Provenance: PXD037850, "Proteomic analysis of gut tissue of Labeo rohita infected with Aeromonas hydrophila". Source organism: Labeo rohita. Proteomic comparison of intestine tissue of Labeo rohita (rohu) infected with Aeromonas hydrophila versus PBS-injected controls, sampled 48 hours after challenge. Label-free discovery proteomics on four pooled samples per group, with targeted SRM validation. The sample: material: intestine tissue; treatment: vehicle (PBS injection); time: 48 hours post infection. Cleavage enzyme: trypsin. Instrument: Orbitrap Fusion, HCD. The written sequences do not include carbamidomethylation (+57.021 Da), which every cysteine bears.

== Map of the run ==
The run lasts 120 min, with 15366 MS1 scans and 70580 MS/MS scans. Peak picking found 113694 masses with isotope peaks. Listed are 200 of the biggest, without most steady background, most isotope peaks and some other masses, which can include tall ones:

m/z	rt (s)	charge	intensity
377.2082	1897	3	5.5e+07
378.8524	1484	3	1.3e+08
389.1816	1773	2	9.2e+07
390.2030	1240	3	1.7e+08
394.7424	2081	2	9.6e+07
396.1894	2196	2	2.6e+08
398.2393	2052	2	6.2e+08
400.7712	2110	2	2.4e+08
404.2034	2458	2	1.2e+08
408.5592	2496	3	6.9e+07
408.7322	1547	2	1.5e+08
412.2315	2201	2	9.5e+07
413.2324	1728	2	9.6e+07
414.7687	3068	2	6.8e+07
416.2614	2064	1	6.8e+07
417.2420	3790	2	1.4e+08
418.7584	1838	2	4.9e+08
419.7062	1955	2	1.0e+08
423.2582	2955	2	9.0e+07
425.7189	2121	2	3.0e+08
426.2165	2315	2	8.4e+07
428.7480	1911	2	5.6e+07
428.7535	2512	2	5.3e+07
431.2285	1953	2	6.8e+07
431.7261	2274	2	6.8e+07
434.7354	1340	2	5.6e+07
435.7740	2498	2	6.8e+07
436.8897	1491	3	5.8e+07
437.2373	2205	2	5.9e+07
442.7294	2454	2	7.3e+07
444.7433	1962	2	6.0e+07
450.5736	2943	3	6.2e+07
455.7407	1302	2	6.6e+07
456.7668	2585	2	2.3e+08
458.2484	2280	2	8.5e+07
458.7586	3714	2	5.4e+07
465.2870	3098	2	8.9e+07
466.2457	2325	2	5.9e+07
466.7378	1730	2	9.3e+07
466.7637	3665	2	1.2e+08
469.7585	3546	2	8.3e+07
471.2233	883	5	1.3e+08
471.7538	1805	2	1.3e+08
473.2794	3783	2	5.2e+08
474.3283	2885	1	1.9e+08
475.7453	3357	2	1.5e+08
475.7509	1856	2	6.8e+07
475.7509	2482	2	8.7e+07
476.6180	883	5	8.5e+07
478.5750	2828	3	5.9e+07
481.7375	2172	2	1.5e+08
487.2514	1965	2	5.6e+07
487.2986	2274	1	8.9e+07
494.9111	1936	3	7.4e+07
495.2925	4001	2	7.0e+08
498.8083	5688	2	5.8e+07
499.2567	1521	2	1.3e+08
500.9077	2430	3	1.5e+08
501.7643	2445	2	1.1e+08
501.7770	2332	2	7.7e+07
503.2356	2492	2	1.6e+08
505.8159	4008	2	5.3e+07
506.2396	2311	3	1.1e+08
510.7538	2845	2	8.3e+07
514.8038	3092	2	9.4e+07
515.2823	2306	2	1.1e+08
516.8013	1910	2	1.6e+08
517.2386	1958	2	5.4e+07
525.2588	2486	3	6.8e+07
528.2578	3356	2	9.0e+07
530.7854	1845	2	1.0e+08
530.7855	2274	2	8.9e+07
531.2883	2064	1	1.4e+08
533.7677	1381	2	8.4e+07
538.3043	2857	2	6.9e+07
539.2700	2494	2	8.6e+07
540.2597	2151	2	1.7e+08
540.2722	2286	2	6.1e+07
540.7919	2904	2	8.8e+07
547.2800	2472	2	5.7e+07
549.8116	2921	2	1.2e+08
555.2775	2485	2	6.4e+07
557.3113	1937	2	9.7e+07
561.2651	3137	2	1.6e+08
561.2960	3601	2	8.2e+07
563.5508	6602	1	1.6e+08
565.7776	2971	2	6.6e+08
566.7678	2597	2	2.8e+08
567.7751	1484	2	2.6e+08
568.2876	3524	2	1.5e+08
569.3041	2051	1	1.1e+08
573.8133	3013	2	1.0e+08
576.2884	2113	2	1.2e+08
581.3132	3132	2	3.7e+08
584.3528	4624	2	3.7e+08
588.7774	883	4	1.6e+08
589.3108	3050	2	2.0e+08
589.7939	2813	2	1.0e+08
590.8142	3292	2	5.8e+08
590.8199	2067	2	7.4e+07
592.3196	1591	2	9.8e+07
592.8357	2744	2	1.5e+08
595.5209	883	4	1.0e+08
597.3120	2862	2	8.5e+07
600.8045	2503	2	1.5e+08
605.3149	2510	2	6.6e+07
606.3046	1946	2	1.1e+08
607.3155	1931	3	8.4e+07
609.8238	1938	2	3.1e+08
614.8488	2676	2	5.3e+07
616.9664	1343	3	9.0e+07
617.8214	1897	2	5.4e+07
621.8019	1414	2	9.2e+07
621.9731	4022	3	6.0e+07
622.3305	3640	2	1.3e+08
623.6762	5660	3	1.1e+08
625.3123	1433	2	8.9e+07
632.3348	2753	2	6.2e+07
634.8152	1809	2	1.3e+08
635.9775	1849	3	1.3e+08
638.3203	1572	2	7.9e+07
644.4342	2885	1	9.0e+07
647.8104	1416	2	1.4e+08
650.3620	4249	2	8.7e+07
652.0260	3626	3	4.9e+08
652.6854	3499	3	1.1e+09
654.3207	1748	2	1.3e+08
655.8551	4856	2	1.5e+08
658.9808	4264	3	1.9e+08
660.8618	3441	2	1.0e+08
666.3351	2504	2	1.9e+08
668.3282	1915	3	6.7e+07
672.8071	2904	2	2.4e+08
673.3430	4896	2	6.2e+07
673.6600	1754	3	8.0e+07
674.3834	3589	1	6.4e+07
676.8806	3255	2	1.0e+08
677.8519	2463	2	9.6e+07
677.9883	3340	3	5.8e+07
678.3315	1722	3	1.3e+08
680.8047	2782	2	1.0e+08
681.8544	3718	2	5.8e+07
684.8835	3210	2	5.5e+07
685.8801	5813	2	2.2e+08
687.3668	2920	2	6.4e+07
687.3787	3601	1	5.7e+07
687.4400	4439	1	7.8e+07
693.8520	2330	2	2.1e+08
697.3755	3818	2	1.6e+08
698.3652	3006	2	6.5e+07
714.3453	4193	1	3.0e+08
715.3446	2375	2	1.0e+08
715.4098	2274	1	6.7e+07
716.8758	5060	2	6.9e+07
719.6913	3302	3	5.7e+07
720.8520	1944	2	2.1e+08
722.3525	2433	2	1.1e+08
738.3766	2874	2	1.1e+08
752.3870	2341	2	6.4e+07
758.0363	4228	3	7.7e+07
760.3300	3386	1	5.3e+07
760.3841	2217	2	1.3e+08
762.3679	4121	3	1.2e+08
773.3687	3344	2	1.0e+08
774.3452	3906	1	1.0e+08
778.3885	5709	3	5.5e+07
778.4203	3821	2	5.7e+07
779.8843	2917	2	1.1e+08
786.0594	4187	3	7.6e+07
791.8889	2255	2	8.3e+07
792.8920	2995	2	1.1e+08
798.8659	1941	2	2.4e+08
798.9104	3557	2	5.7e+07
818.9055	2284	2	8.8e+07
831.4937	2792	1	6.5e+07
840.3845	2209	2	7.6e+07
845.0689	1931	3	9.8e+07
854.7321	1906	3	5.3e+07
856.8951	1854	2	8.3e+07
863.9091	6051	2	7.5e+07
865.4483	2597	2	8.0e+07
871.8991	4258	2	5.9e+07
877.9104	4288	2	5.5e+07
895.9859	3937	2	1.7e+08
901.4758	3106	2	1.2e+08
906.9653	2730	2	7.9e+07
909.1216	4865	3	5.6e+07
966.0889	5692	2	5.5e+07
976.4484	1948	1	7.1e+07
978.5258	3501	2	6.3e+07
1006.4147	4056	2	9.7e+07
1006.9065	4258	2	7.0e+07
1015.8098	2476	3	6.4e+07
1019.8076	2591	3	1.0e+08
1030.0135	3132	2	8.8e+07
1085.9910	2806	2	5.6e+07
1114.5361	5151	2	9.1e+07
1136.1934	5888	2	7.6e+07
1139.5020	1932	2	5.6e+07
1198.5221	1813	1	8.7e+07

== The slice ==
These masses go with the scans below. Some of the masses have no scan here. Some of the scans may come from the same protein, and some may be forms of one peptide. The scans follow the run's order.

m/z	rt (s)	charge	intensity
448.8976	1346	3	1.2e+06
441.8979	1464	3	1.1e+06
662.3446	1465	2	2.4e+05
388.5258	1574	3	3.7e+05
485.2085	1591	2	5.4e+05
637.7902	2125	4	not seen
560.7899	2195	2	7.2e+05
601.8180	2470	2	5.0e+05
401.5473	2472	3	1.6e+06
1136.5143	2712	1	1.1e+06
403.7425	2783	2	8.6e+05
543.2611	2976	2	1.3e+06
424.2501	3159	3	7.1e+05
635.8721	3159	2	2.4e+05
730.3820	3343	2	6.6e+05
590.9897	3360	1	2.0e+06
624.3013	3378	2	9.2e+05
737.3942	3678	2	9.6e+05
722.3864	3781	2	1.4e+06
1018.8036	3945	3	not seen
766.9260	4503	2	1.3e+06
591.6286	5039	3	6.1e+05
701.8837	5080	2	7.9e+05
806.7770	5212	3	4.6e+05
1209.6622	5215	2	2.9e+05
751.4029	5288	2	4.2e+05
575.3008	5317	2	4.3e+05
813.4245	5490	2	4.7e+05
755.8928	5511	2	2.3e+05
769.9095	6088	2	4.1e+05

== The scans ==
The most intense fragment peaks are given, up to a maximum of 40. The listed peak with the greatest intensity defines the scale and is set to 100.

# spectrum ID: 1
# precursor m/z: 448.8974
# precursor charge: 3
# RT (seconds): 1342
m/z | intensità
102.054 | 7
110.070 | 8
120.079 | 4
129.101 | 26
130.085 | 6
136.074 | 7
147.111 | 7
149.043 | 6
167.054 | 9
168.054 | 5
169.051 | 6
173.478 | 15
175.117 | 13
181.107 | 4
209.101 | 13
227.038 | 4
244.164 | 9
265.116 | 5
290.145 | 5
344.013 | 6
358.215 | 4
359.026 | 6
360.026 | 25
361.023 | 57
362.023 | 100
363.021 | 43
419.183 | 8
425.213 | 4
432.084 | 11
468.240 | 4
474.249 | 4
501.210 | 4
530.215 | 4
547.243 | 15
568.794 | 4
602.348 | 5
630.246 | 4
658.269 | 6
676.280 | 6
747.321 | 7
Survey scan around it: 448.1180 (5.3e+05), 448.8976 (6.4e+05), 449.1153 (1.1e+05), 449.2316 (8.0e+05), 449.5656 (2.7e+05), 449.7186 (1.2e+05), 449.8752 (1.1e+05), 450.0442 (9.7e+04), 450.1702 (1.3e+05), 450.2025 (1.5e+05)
Ions assigned: immonium E 102.054, immonium H 110.070, y1-H2O 129.101, y1-NH3 130.085, immonium Y 136.074, y1 147.111, a2 181.107, b2 209.101, y2 244.164, y6++ 358.215, y10+++ 425.213, y4 474.249, b4 501.210, y9++ 568.794, y5 602.348, b5 630.246
Best hit: AHYEEIKETPK (99%)
Source protein: A-kinase anchor 12-like isoform X1 (ROHU_036451, A0A498NCA7)

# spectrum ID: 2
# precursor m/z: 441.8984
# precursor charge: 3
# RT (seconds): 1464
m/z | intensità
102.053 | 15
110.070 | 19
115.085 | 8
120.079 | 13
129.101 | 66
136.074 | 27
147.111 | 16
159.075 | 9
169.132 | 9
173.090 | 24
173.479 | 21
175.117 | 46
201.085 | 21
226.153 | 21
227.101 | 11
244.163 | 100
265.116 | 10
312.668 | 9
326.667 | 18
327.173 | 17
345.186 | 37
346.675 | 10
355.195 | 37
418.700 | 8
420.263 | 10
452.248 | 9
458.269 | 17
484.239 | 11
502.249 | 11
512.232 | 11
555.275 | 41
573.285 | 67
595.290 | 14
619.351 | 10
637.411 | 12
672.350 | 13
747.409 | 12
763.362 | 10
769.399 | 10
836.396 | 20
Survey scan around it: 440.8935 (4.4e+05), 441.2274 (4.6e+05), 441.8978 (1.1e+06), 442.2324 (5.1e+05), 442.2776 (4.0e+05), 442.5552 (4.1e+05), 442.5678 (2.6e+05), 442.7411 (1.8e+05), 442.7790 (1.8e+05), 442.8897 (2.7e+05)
Ions assigned: immonium E 102.053, y1-H2O 129.101, y1 147.111, a2 173.090, b2 201.085, y2-H2O 226.153, int(PE) 227.101, y2 244.163, b6++ 326.667, y3-H2O 355.195, int(KPEP) 452.248, y4-H2O 484.239, y4 502.249, b5 555.275, y5 573.285, y6 672.350, y7 769.399
Best hit: AEKPEPVAEEPK (99%)
Source protein: A-kinase anchor 12-like isoform X1 (ROHU_036451, A0A498NCA7)

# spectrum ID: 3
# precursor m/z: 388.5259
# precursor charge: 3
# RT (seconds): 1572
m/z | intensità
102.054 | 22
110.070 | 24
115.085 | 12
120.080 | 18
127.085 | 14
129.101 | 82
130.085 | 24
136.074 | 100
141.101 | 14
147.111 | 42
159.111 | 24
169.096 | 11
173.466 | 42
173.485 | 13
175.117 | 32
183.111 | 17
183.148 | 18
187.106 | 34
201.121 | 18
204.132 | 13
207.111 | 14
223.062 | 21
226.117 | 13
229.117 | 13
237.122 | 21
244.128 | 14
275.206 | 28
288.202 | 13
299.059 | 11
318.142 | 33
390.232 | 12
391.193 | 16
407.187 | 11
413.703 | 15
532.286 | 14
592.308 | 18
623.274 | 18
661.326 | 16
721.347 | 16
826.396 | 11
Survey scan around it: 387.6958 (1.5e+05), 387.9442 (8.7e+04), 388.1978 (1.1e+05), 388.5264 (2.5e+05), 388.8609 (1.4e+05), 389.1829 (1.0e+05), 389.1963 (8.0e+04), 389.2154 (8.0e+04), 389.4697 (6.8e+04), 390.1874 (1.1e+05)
Ions assigned: immonium E 102.054, y1-H2O 129.101, y1-NH3 130.085, y1 147.111, y3-NH3++ 187.106, a2 201.121, b2 229.117, y2 275.206, y3 390.232, y5 592.308, y6 721.347
Best hit: VEDVEAMDKK (99%)
Source protein: Alpha-1,4 glucan phosphorylase (H4Q32_010959, A0ABQ8LXA3)

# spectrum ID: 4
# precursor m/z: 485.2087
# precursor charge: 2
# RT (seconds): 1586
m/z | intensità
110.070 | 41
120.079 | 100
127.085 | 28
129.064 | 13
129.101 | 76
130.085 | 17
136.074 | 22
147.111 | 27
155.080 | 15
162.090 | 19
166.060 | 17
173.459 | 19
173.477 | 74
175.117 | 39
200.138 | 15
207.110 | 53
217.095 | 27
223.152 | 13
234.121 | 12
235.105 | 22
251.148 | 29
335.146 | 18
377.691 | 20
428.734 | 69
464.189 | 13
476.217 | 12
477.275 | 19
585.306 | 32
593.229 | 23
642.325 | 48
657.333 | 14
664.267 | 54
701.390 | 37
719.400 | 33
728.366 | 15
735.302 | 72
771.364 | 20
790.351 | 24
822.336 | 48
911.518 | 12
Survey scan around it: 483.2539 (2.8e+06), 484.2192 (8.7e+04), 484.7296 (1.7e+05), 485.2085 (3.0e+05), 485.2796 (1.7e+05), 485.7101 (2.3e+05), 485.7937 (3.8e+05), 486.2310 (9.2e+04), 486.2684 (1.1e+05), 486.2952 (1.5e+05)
Ions assigned: immonium F 120.079, y1 175.117, a2 207.110, b2-H2O 217.095, b2 235.105, y2 335.146, y3 464.189, y4 593.229, y5 664.267, y6 735.302, y7 822.336
Best hit: FSAAEECR (99%)
Source protein: Lysosome-associated membrane glycoprotein 1 (H4Q32_005658, A0ABQ8N163)

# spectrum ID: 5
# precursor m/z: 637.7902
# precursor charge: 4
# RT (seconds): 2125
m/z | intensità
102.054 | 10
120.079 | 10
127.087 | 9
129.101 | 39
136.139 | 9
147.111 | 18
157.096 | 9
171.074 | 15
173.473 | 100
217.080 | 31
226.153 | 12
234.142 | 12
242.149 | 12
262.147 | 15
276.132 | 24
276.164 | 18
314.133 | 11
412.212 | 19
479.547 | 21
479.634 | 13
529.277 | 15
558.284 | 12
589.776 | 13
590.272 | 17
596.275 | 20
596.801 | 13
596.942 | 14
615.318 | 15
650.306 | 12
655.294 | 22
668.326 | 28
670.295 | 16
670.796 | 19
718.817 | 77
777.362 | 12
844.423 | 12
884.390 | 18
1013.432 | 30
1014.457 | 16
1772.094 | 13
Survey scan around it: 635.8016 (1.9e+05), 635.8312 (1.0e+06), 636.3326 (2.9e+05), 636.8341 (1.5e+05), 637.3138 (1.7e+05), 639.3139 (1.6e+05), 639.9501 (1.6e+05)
Ions assigned: immonium E 102.054, y1-H2O 129.101, y1 147.111, b2 217.080, y2 234.142, int(PSE) 314.133, y13+++ 479.547, b11-H2O++ 596.275, b6 668.326, y12++ 670.295, y12++ iso1 670.796, y13++ 718.817, b8 884.390, b9 1013.432
Best hit: TDEPKPSEEVPSESKEESEAESK (90%)
Source protein: A-kinase anchor 12-like isoform X1 (ROHU_036451, A0A498NCA7)

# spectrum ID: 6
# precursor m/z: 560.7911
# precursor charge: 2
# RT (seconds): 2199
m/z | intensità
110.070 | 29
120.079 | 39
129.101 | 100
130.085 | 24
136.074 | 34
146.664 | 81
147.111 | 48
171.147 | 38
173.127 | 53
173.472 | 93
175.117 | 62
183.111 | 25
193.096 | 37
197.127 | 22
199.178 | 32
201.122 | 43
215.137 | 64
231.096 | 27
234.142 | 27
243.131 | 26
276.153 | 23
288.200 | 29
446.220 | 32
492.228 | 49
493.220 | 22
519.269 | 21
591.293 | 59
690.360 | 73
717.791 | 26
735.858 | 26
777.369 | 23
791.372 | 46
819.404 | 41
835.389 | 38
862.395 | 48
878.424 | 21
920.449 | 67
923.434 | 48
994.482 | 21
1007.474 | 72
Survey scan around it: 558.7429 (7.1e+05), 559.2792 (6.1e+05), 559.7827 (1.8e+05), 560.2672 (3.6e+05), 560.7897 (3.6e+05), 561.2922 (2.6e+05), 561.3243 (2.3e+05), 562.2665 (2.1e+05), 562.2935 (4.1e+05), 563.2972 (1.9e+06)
Ions assigned: y1-H2O 129.101, y1-NH3 130.085, y1 147.111, a2 173.127, b2-H2O 183.111, b2 201.122, y2 276.153, y4 492.228, y5 591.293, y6 690.360, y7 819.404, y8 920.449, y9 1007.474
Best hit: LSTEVVSEEK (99%)
Source protein: A-kinase anchor 12-like isoform X1 (ROHU_036451, A0A498NCA7)

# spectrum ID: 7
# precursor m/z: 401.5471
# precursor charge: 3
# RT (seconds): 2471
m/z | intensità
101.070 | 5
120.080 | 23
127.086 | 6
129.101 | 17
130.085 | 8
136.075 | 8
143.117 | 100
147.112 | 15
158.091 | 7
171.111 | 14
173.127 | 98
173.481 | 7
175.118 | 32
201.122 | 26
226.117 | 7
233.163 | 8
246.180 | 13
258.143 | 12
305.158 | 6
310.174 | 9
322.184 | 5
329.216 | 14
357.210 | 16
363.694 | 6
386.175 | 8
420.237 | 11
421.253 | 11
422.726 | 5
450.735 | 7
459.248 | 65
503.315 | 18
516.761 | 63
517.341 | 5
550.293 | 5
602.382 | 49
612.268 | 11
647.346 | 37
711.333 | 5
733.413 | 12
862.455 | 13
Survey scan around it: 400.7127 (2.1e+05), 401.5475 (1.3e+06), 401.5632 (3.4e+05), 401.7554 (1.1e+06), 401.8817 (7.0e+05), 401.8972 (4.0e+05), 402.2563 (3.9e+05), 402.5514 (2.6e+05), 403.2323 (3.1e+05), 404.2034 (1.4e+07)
Ions assigned: immonium F 120.080, a2 143.117, y1-NH3 158.091, b2 171.111, y1 175.118, a3 258.143, y2-NH3 305.158, y2 322.184, int(DNR) 386.175, y3 421.253, y7-NH3++ 450.735, y7++ 459.248, y8++ 516.761, y4 550.293, y5 647.346
Best hit: GLDNRPEVFR (99%)
Source protein: Cadherin-1 (ROHU_026754, A0A498MFD4)

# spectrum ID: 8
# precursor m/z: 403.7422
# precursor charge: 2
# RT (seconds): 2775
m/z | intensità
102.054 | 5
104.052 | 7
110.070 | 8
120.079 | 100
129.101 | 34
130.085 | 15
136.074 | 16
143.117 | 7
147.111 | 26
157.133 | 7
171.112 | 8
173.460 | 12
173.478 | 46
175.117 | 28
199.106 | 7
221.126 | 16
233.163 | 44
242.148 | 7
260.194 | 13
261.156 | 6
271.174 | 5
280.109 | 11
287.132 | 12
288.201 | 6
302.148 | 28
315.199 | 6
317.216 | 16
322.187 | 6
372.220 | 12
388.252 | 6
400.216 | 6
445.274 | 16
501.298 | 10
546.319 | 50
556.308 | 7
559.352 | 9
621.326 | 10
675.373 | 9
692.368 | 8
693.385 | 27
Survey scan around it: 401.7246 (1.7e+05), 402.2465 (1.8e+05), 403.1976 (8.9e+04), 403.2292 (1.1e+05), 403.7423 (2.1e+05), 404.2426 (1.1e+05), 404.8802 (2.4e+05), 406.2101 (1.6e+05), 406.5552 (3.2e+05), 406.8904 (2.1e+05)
Ions assigned: immonium F 120.079, y1-H2O 129.101, y1-NH3 130.085, int(GL-CO) 143.117, y1 147.111, int(GL) 171.112, a2 233.163, int(AGL) 242.148, y2 260.194, b2 261.156, int(TGAG) 287.132, y3 317.216, y4 388.252, y5 445.274, y6 546.319, y7-H2O 675.373, y7 693.385
Best hit: LFTGAGLK (99%)
Source protein: A-kinase anchor 12-like isoform X1 (ROHU_036451, A0A498NCA7)

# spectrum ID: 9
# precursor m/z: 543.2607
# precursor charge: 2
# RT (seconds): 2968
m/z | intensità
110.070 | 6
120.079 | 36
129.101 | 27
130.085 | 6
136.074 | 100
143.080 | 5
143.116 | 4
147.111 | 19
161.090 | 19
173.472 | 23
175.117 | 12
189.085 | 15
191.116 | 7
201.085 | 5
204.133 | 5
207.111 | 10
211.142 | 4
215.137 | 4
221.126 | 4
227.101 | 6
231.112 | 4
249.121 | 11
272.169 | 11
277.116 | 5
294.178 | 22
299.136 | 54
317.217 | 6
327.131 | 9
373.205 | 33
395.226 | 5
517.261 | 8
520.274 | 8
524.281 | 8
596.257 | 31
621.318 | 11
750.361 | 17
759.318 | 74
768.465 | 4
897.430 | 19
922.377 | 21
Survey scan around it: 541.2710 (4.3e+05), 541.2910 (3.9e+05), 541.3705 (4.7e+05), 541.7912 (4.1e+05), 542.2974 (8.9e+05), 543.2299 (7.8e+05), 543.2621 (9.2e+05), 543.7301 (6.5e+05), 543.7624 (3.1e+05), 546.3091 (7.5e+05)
Ions assigned: immonium F 120.079, y1-H2O 129.101, y1-NH3 130.085, y1 147.111, a2 161.090, b2 189.085, y3 373.205, y4 520.274, y5 621.318, y6 750.361, y7 897.430
Best hit: TSFETFPEK (99%)
Source protein: Alpha-1,4 glucan phosphorylase (H4Q32_010959, A0ABQ8LXA3)

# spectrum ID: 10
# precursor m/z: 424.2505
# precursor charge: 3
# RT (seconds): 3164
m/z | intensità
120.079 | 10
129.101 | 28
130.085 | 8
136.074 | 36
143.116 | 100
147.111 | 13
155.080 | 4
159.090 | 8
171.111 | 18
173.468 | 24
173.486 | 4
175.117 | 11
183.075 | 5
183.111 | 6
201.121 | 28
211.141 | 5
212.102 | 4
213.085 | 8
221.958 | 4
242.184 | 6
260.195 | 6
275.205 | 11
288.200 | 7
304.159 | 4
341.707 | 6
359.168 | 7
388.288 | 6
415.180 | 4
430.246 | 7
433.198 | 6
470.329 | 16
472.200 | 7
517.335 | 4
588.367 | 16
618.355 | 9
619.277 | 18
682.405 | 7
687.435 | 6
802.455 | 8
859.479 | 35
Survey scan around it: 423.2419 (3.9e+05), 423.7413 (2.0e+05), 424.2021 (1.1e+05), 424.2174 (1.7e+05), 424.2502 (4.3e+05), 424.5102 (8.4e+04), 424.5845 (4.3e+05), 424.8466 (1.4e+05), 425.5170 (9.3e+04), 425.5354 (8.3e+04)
Ions assigned: y1-H2O 129.101, y1-NH3 130.085, a2 143.116, y1 147.111, b2 171.111, int(IK) 242.184, y2 275.205, y3 388.288, int(DVAE) 415.180, y8++ 430.246, y4 517.335, y5 588.367, y6 687.435, y7 802.455, y8 859.479
Best hit: GIAGLGDVAEIKK (99%)
Source protein: Alpha-1,4 glucan phosphorylase (H4Q32_010959, A0ABQ8LXA3)

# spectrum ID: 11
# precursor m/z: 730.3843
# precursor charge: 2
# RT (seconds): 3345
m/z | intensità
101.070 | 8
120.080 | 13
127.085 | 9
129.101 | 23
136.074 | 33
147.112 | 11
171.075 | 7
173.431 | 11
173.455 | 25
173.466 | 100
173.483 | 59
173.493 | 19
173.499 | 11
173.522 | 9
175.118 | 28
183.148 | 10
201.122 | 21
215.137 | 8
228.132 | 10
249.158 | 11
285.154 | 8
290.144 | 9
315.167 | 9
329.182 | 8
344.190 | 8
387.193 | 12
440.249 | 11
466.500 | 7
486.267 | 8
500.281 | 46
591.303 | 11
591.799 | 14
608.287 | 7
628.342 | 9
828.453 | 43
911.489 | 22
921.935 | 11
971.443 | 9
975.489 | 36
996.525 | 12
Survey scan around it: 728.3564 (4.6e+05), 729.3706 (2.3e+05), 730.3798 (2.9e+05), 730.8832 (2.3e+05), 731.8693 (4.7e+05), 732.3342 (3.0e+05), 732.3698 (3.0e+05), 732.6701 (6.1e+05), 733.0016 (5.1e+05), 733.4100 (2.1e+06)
Ions assigned: immonium Q 101.070, y1 175.118, b2 201.122, int(GNL) 285.154, y2 290.144, int(VTQ) 329.182, int(TQPL) 440.249, y4 500.281, y5 628.342, y7 828.453, y8-CH4SO 911.489, y8 975.489
Best hit: LSGNLM[+15.9949]VTQPLDR (99%)
Source protein: Cadherin-1 (ROHU_026754, A0A498MFD4)

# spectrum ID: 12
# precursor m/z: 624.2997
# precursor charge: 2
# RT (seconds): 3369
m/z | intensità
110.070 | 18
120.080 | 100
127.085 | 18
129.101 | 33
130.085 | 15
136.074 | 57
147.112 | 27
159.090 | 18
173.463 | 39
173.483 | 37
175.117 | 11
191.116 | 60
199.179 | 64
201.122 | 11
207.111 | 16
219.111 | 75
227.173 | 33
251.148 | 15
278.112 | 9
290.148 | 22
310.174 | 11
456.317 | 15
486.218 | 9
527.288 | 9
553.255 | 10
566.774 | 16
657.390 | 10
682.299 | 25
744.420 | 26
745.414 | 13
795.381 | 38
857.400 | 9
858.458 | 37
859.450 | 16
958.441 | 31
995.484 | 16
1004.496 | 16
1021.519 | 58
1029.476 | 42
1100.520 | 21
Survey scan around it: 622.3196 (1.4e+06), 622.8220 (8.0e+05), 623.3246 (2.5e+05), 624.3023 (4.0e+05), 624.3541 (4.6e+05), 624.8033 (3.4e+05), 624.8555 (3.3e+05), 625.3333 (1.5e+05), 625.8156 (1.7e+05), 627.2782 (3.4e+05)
Ions assigned: immonium F 120.080, y1-H2O 129.101, y1-NH3 130.085, immonium Y 136.074, y1 147.112, a2 191.116, b2 219.111, b3 290.148, y2 310.174, int(LENE) 486.218, y4 553.255, y5 682.299, y6 795.381, y7 958.441, y8 1029.476, y9 1100.520
Best hit: FAAYLENEYK (99%)
Source protein: Alpha-1,4 glucan phosphorylase (H4Q32_010959, A0ABQ8LXA3)
Probably co-isolated: LLYNSSNPVLK (2+), giving b2 227.173, y4 456.317, y6 657.390, y7 744.420, y8 858.458, y9 1021.519

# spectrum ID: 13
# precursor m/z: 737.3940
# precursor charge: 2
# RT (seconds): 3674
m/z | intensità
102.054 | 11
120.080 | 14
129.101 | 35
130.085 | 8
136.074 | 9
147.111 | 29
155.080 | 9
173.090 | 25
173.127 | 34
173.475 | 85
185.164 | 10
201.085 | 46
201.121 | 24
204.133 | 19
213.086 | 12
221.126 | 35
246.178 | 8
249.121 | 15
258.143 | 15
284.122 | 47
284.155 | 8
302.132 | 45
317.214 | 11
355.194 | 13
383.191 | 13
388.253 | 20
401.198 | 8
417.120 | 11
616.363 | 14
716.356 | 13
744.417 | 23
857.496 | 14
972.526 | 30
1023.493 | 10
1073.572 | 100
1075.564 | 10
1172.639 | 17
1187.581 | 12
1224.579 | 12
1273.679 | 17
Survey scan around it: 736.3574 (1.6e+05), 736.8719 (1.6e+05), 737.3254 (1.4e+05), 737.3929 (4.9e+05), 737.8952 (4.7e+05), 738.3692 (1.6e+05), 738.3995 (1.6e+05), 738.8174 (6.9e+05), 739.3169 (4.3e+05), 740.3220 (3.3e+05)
Ions assigned: immonium E 102.054, y1-H2O 129.101, y1-NH3 130.085, y1 147.111, a2 173.090, int(TV-CO) 173.127, b2 201.085, int(TV) 201.121, y2 246.178, b3-H2O 284.122, b3 302.132, y3 317.214, b4-H2O 383.191, y4 388.253, b4 401.198, y6 616.363, y7 744.417, y8 857.496, y9 972.526, y10 1073.572, y11 1172.639, y12 1273.679
Best hit: AETVTDLQEVAAVK (99%)
Source protein: A-kinase anchor 12-like isoform X1 (ROHU_036451, A0A498NCA7)

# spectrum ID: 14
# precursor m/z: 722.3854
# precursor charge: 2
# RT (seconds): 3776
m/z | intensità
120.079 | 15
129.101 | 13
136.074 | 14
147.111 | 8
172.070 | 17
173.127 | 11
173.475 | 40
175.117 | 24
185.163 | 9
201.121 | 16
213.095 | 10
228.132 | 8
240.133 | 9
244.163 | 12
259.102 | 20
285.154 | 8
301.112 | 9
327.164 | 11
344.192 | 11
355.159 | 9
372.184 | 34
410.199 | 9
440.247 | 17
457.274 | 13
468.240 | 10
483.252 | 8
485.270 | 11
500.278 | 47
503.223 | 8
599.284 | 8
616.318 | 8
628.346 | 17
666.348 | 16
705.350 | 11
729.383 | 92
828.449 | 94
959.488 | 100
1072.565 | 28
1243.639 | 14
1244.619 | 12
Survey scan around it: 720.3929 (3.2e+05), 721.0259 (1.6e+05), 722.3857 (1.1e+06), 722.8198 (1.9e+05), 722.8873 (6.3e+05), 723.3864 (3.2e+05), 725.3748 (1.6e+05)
Compared with scan 11, the neutral mass is about 16.00 Da lighter. The peaks in common include that scan's b2, y1, y4 and y7. Moved by the same mass: scan 11's y8 to 959.488.
Ions assigned: int(GN) 172.070, a2 173.127, y1 175.117, b2 201.121, int(NL) 228.132, b3-H2O 240.133, int(SGN) 259.102, int(GNL) 285.154, int(TQP) 327.164, a4 344.192, b4-NH3 355.159, b4 372.184, int(TQPL) 440.247, a5 457.274, b5-NH3 468.240, y4-NH3 483.252, b5 485.270, y4 500.278, b6-NH3 599.284, y6 729.383, y7 828.449, y8 959.488, y9 1072.565, y11 1243.639
Best hit: LSGNLMVTQPLDR (99%)
Source protein: Cadherin-1 (ROHU_026754, A0A498MFD4)

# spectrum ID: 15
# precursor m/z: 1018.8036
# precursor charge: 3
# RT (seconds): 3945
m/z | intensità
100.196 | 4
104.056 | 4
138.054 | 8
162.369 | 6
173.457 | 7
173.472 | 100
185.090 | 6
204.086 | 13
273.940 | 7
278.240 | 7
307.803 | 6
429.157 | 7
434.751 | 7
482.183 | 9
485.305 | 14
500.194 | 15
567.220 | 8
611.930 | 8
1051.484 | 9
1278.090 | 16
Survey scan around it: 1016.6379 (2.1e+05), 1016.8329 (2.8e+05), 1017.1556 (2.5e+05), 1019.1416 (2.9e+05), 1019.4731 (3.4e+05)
Ions assigned: b2 185.090, b4 429.157, b5-H2O 482.183, y4 485.305, b5 500.194, y24++ 1278.090
Best hit: SPEDAPEDIGAELSDTQDGENVDGKPLQK (60%); or something else (40%)
Source protein: A-kinase anchor 12-like isoform X1 (ROHU_036451, A0A498NCA7), if the peptide is right

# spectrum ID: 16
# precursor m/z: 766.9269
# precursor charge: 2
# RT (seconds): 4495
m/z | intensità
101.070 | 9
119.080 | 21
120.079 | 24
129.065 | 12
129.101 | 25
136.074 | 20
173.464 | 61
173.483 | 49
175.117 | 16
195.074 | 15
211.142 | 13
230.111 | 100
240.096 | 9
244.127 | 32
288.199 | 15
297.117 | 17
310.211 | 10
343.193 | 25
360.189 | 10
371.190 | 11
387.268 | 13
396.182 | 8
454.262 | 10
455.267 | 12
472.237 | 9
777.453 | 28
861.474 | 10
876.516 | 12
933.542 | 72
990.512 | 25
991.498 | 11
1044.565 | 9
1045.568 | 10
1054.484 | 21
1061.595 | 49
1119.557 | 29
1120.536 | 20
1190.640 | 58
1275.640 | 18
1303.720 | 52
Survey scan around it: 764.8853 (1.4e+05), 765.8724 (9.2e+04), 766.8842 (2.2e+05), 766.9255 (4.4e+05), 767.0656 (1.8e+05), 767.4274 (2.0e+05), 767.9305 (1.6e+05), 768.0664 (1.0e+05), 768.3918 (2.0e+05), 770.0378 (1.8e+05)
Ions assigned: immonium Q 101.070, immonium Y 136.074, y1 175.117, b2 230.111, y2 288.199, b3 343.193, int(QLE) 371.190, y3 387.268, b4 472.237, y6 777.453, y7 876.516, y8 933.542, y9-NH3 1044.565, y9-NH3 iso1 1045.568, y9 1061.595, y10 1190.640, y11 1303.720
Best hit: TQLEQGVYNIVLR (99%)
Source protein: Cadherin-1 (ROHU_026754, A0A498MFD4)

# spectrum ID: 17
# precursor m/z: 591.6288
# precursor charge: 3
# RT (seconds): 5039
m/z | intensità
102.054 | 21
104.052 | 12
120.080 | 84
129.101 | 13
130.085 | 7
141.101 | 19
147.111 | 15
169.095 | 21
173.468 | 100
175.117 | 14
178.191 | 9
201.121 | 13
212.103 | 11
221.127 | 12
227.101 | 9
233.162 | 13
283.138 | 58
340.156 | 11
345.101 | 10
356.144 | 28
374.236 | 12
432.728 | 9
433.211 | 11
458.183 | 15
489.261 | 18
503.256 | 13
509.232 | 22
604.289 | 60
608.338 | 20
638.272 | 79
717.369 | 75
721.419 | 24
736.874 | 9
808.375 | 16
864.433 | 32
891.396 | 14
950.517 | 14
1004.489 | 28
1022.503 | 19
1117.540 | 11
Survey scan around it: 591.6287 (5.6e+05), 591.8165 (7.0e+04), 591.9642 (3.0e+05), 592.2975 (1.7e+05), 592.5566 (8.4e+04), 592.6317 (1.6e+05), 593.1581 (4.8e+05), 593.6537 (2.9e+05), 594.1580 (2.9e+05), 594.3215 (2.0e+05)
Ions assigned: immonium E 102.054, immonium F 120.080, y1-H2O 129.101, y1-NH3 130.085, a2 141.101, y1 147.111, b2 169.095, int(NP) 212.103, int(PE) 227.101, b3 283.138, int(DDN) 345.101, int(PEE) 356.144, y3 374.236, int(IDDN) 458.183, y4 489.261, b5 509.232, y5 604.289, b6 638.272, y6 717.369, b8 808.375, y7 864.433, y9-H2O 1004.489, y9 1022.503
Best hit: PANPEEIGTFIDDNLK (99%)
Source protein: Cadherin-1 (ROHU_026754, A0A498MFD4)

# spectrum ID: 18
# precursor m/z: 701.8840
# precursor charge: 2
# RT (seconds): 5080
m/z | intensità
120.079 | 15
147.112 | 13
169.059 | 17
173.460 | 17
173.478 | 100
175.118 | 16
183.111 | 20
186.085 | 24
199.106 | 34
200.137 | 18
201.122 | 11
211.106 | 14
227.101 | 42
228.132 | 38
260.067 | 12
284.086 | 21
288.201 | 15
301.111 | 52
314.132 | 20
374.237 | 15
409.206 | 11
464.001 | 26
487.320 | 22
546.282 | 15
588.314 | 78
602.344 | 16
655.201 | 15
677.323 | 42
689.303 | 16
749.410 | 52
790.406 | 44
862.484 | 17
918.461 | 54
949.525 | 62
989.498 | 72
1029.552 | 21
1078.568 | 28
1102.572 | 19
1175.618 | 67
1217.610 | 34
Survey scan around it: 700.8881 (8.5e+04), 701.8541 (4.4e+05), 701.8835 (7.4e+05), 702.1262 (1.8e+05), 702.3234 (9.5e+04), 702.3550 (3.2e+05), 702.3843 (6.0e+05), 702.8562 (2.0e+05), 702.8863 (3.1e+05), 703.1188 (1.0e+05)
Ions assigned: immonium F 120.079, y1 147.112, a2 200.137, b2-NH3 211.106, b2 228.132, int(PES) 314.132, y3 374.237, y4 487.320, y10++ 588.314, y5 602.344, int(PESIFD) 689.303, y6 749.410, y8 949.525, y9 1078.568, y10 1175.618
Best hit: INPESIFDIQVK (99%)
Source protein: Alpha-1,4 glucan phosphorylase (H4Q32_010959, A0ABQ8LXA3)
Probably co-isolated: GQDLAQIMEEIR (2+), giving y1 175.118, b2 186.085, y2 288.201, b3 301.111, y4 546.282, y5 677.323, y6 790.406, y7 918.461, y8 989.498, y10 1217.610

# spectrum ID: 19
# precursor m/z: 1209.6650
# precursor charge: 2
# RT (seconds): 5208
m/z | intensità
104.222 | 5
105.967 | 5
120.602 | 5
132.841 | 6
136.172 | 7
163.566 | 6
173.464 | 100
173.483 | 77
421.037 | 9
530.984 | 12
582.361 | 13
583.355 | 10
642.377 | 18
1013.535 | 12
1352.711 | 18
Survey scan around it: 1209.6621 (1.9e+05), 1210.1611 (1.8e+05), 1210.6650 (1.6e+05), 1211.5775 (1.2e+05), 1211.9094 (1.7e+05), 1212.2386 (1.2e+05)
Ions assigned: b6 582.361, y6 642.377, y9 1013.535, y12 1352.711
Best hit: VALINAVQQEPEILEEPVVAEK (60%); or something else (40%)
Source protein: A-kinase anchor 12-like isoform X1 (ROHU_036451, A0A498NCA7), if the peptide is right

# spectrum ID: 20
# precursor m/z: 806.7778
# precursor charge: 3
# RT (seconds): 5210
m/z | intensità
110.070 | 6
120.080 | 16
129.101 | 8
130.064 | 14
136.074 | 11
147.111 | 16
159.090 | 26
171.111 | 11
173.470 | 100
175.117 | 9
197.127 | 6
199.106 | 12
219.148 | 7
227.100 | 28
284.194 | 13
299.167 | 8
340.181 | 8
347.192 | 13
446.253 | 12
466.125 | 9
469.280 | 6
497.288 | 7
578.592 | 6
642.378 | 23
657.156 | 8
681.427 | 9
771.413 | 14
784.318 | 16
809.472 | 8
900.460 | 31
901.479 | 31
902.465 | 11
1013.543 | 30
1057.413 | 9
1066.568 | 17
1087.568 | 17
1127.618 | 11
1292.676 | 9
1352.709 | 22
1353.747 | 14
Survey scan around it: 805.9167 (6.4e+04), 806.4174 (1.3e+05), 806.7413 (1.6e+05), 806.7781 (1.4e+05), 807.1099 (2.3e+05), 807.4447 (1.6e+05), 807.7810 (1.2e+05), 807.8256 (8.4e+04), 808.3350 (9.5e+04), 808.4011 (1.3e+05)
Ions assigned: y1-H2O 129.101, y1 147.111, b2 171.111, b3 284.194, int(INA) 299.167, int(PEI) 340.181, y3 347.192, y4 446.253, y6 642.378, b7 681.427, y7 771.413, b8 809.472, y8 900.460, y9 1013.543, b10 1066.568, b12 1292.676, y12 1352.709
Best hit: VALINAVQQEPEILEEPVVAEK (99%)
Source protein: A-kinase anchor 12-like isoform X1 (ROHU_036451, A0A498NCA7)

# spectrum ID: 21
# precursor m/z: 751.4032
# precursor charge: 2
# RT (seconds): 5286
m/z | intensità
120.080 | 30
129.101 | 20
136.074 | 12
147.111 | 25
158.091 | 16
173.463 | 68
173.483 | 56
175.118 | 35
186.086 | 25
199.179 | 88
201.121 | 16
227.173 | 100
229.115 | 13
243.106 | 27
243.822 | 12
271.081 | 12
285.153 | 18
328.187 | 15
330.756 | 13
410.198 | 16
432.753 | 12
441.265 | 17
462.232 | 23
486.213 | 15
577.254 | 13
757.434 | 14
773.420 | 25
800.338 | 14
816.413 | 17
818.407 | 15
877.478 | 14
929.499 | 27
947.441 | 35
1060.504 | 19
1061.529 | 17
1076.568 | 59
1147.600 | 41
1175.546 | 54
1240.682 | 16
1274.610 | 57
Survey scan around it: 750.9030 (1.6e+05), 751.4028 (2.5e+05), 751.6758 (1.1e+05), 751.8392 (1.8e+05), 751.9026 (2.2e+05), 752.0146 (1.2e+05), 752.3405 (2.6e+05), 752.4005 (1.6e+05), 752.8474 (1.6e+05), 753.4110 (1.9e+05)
Ions assigned: y1-H2O 129.101, y1 147.111, a2 199.179, b2 227.173, b4 441.265, y3 462.232, int(DIEQ) 486.213, y4 577.254, y6 818.407, y7 947.441, y8 1060.504, y9 1175.546, y10 1274.610
Best hit: ILVDIEQLDWEK selected as M+1 (99%)
Source protein: Alpha-1,4 glucan phosphorylase (H4Q32_010959, A0ABQ8LXA3)

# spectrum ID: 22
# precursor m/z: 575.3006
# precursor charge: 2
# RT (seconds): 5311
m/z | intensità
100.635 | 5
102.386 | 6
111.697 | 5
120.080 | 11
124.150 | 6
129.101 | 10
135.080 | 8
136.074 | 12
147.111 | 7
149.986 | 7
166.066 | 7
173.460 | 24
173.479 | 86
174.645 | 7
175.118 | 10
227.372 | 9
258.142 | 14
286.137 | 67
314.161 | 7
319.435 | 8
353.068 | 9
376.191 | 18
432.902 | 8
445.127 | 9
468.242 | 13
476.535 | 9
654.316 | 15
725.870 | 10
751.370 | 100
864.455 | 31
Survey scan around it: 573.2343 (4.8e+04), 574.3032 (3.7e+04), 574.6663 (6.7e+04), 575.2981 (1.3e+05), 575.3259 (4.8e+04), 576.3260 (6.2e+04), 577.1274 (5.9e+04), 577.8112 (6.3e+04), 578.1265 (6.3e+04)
Ions assigned: immonium F 120.080, y1-H2O 129.101, y1 147.111, a3 258.142, b3 286.137, y6++ 376.191, y4 468.242, y5 654.316, y6 751.370, y7 864.455
Best hit: DGILPWSSFK (99%)
Source protein: A-kinase anchor 12-like isoform X1 (ROHU_036451, A0A498NCA7)

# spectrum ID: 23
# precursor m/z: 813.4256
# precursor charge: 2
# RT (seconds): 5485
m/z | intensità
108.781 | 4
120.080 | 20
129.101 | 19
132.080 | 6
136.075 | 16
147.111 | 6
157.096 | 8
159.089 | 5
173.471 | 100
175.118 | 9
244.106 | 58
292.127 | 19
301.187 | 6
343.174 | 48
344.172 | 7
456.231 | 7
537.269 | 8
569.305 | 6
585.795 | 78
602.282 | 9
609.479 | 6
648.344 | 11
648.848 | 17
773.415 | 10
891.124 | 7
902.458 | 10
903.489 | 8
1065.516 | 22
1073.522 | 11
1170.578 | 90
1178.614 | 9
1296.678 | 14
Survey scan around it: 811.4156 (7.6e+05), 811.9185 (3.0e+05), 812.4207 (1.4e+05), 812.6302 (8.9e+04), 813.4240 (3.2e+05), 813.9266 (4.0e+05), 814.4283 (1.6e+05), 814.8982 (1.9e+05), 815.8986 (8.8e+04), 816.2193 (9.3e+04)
Ions assigned: immonium F 120.080, immonium W 159.089, y1 175.118, b2 244.106, b3 343.174, y9++ 537.269, int(PPFNL) 569.305, y10++ 585.795, y5 602.282, y9 1073.522, y10 1170.578
Best hit: GWVIPPFNLPENSR (90%)
Source protein: Cadherin-1 (ROHU_026754, A0A498MFD4)

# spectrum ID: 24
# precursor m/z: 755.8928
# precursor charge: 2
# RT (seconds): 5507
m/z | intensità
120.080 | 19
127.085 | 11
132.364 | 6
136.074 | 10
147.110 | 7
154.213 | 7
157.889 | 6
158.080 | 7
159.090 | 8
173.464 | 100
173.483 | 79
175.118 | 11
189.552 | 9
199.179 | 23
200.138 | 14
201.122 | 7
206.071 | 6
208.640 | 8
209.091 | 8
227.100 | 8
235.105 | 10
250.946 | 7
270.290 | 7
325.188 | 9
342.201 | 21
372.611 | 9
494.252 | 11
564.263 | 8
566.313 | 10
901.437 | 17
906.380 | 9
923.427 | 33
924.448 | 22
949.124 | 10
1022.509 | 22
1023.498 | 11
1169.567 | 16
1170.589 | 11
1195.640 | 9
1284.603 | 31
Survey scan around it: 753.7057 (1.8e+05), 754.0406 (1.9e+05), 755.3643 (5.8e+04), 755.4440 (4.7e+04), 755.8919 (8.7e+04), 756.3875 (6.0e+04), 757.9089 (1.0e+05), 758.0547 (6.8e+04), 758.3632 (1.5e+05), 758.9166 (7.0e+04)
Ions assigned: immonium F 120.080, y1 175.118, a2 199.179, b3 342.201, y4 566.313, y7 923.427, y8 1022.509, y9 1169.567, y10 1284.603
Best hit: LLDFVNNEMFIR (99%)
Source protein: Alpha-1,4 glucan phosphorylase (H4Q32_010959, A0ABQ8LXA3)

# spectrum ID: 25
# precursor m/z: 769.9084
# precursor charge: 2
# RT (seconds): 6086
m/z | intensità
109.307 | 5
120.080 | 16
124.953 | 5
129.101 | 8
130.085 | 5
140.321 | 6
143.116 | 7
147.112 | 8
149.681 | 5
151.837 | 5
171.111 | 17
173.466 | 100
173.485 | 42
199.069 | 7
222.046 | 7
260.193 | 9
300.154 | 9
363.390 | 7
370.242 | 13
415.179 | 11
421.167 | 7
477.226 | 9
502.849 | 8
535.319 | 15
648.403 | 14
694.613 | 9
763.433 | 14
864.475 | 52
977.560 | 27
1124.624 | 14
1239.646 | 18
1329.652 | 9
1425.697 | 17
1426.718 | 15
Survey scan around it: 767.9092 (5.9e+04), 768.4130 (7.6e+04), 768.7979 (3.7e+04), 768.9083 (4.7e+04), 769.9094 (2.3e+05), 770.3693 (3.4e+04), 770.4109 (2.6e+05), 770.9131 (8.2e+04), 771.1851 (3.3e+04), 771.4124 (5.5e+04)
Ions assigned: immonium F 120.080, y1-H2O 129.101, y1-NH3 130.085, a2 143.116, y1 147.112, b2 171.111, y2 260.193, b3 300.154, y3-H2O 370.242, b4 415.179, y4 535.319, y5 648.403, y6 763.433, y7 864.475, y8 977.560, y9 1124.624, y10 1239.646
Best hit: IGEDFLTDLFQLK (99%)
Source protein: Alpha-1,4 glucan phosphorylase (H4Q32_010959, A0ABQ8LXA3)

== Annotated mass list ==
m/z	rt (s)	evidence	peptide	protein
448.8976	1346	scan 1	AHYEEIKETPK	A-kinase anchor 12-like isoform X1 (A0A498NCA7)
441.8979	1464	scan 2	AEKPEPVAEEPK	A-kinase anchor 12-like isoform X1 (A0A498NCA7)
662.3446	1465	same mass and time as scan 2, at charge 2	AEKPEPVAEEPK	A-kinase anchor 12-like isoform X1 (A0A498NCA7)
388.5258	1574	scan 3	VEDVEAMDKK	Alpha-1,4 glucan phosphorylase (A0ABQ8LXA3)
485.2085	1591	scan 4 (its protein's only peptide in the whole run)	FSAAEECR	Lysosome-associated membrane glycoprotein 1 (A0ABQ8N163) (rests on one peptide)
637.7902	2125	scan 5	TDEPKPSEEVPSESKEESEAESK	A-kinase anchor 12-like isoform X1 (A0A498NCA7)
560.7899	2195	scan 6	LSTEVVSEEK	A-kinase anchor 12-like isoform X1 (A0A498NCA7)
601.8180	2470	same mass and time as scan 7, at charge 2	GLDNRPEVFR	Cadherin-1 (A0A498MFD4)
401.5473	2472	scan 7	GLDNRPEVFR	Cadherin-1 (A0A498MFD4)
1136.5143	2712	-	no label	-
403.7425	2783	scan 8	LFTGAGLK	A-kinase anchor 12-like isoform X1 (A0A498NCA7)
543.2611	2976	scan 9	TSFETFPEK	Alpha-1,4 glucan phosphorylase (A0ABQ8LXA3)
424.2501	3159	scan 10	GIAGLGDVAEIKK	Alpha-1,4 glucan phosphorylase (A0ABQ8LXA3)
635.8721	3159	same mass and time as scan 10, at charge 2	GIAGLGDVAEIKK	Alpha-1,4 glucan phosphorylase (A0ABQ8LXA3)
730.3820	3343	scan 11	LSGNLM[+15.9949]VTQPLDR	Cadherin-1 (A0A498MFD4)
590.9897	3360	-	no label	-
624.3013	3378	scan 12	FAAYLENEYK	Alpha-1,4 glucan phosphorylase (A0ABQ8LXA3)
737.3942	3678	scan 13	AETVTDLQEVAAVK	A-kinase anchor 12-like isoform X1 (A0A498NCA7)
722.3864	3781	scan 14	LSGNLMVTQPLDR	Cadherin-1 (A0A498MFD4)
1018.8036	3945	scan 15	SPEDAPEDIGAELSDTQDGENVDGKPLQK (uncertain)	A-kinase anchor 12-like isoform X1 (A0A498NCA7), if the peptide is right
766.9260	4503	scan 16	TQLEQGVYNIVLR	Cadherin-1 (A0A498MFD4)
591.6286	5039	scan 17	PANPEEIGTFIDDNLK	Cadherin-1 (A0A498MFD4)
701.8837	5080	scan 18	INPESIFDIQVK	Alpha-1,4 glucan phosphorylase (A0ABQ8LXA3)
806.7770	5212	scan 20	VALINAVQQEPEILEEPVVAEK	A-kinase anchor 12-like isoform X1 (A0A498NCA7)
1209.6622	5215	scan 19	VALINAVQQEPEILEEPVVAEK (uncertain)	A-kinase anchor 12-like isoform X1 (A0A498NCA7), if the peptide is right
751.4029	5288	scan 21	ILVDIEQLDWEK selected as M+1	Alpha-1,4 glucan phosphorylase (A0ABQ8LXA3)
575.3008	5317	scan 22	DGILPWSSFK	A-kinase anchor 12-like isoform X1 (A0A498NCA7)
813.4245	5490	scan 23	GWVIPPFNLPENSR	Cadherin-1 (A0A498MFD4)
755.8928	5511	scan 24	LLDFVNNEMFIR	Alpha-1,4 glucan phosphorylase (A0ABQ8LXA3)
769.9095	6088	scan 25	IGEDFLTDLFQLK	Alpha-1,4 glucan phosphorylase (A0ABQ8LXA3)

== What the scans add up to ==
- Scans 1, 2, 5, 6, 8, 13, 20 and 22: 8 peptides of A-kinase anchor 12-like isoform X1 (ROHU_036451, A0A498NCA7). These scans cover residues 452-459, 547-556, 597-619, 624-635, 1082-1128 and 1382-1391 of its 1660 residues. Scans 15 and 19 may belong here too.
- Scans 3, 9, 10, 12, 18, 21, 24 and 25: 8 peptides of Alpha-1,4 glucan phosphorylase (H4Q32_010959, A0ABQ8LXA3). These scans cover residues 18-30, 325-333, 353-364, 508-520, 522-533, 546-555, 558-569 and 716-725 of its 843 residues.
- Scans 7, 11, 14, 16, 17 and 23: 5 peptides of Cadherin-1 (ROHU_026754, A0A498MFD4). These scans cover residues 155-168, 210-222, 655-667, 738-747 and 764-779 of its 844 residues.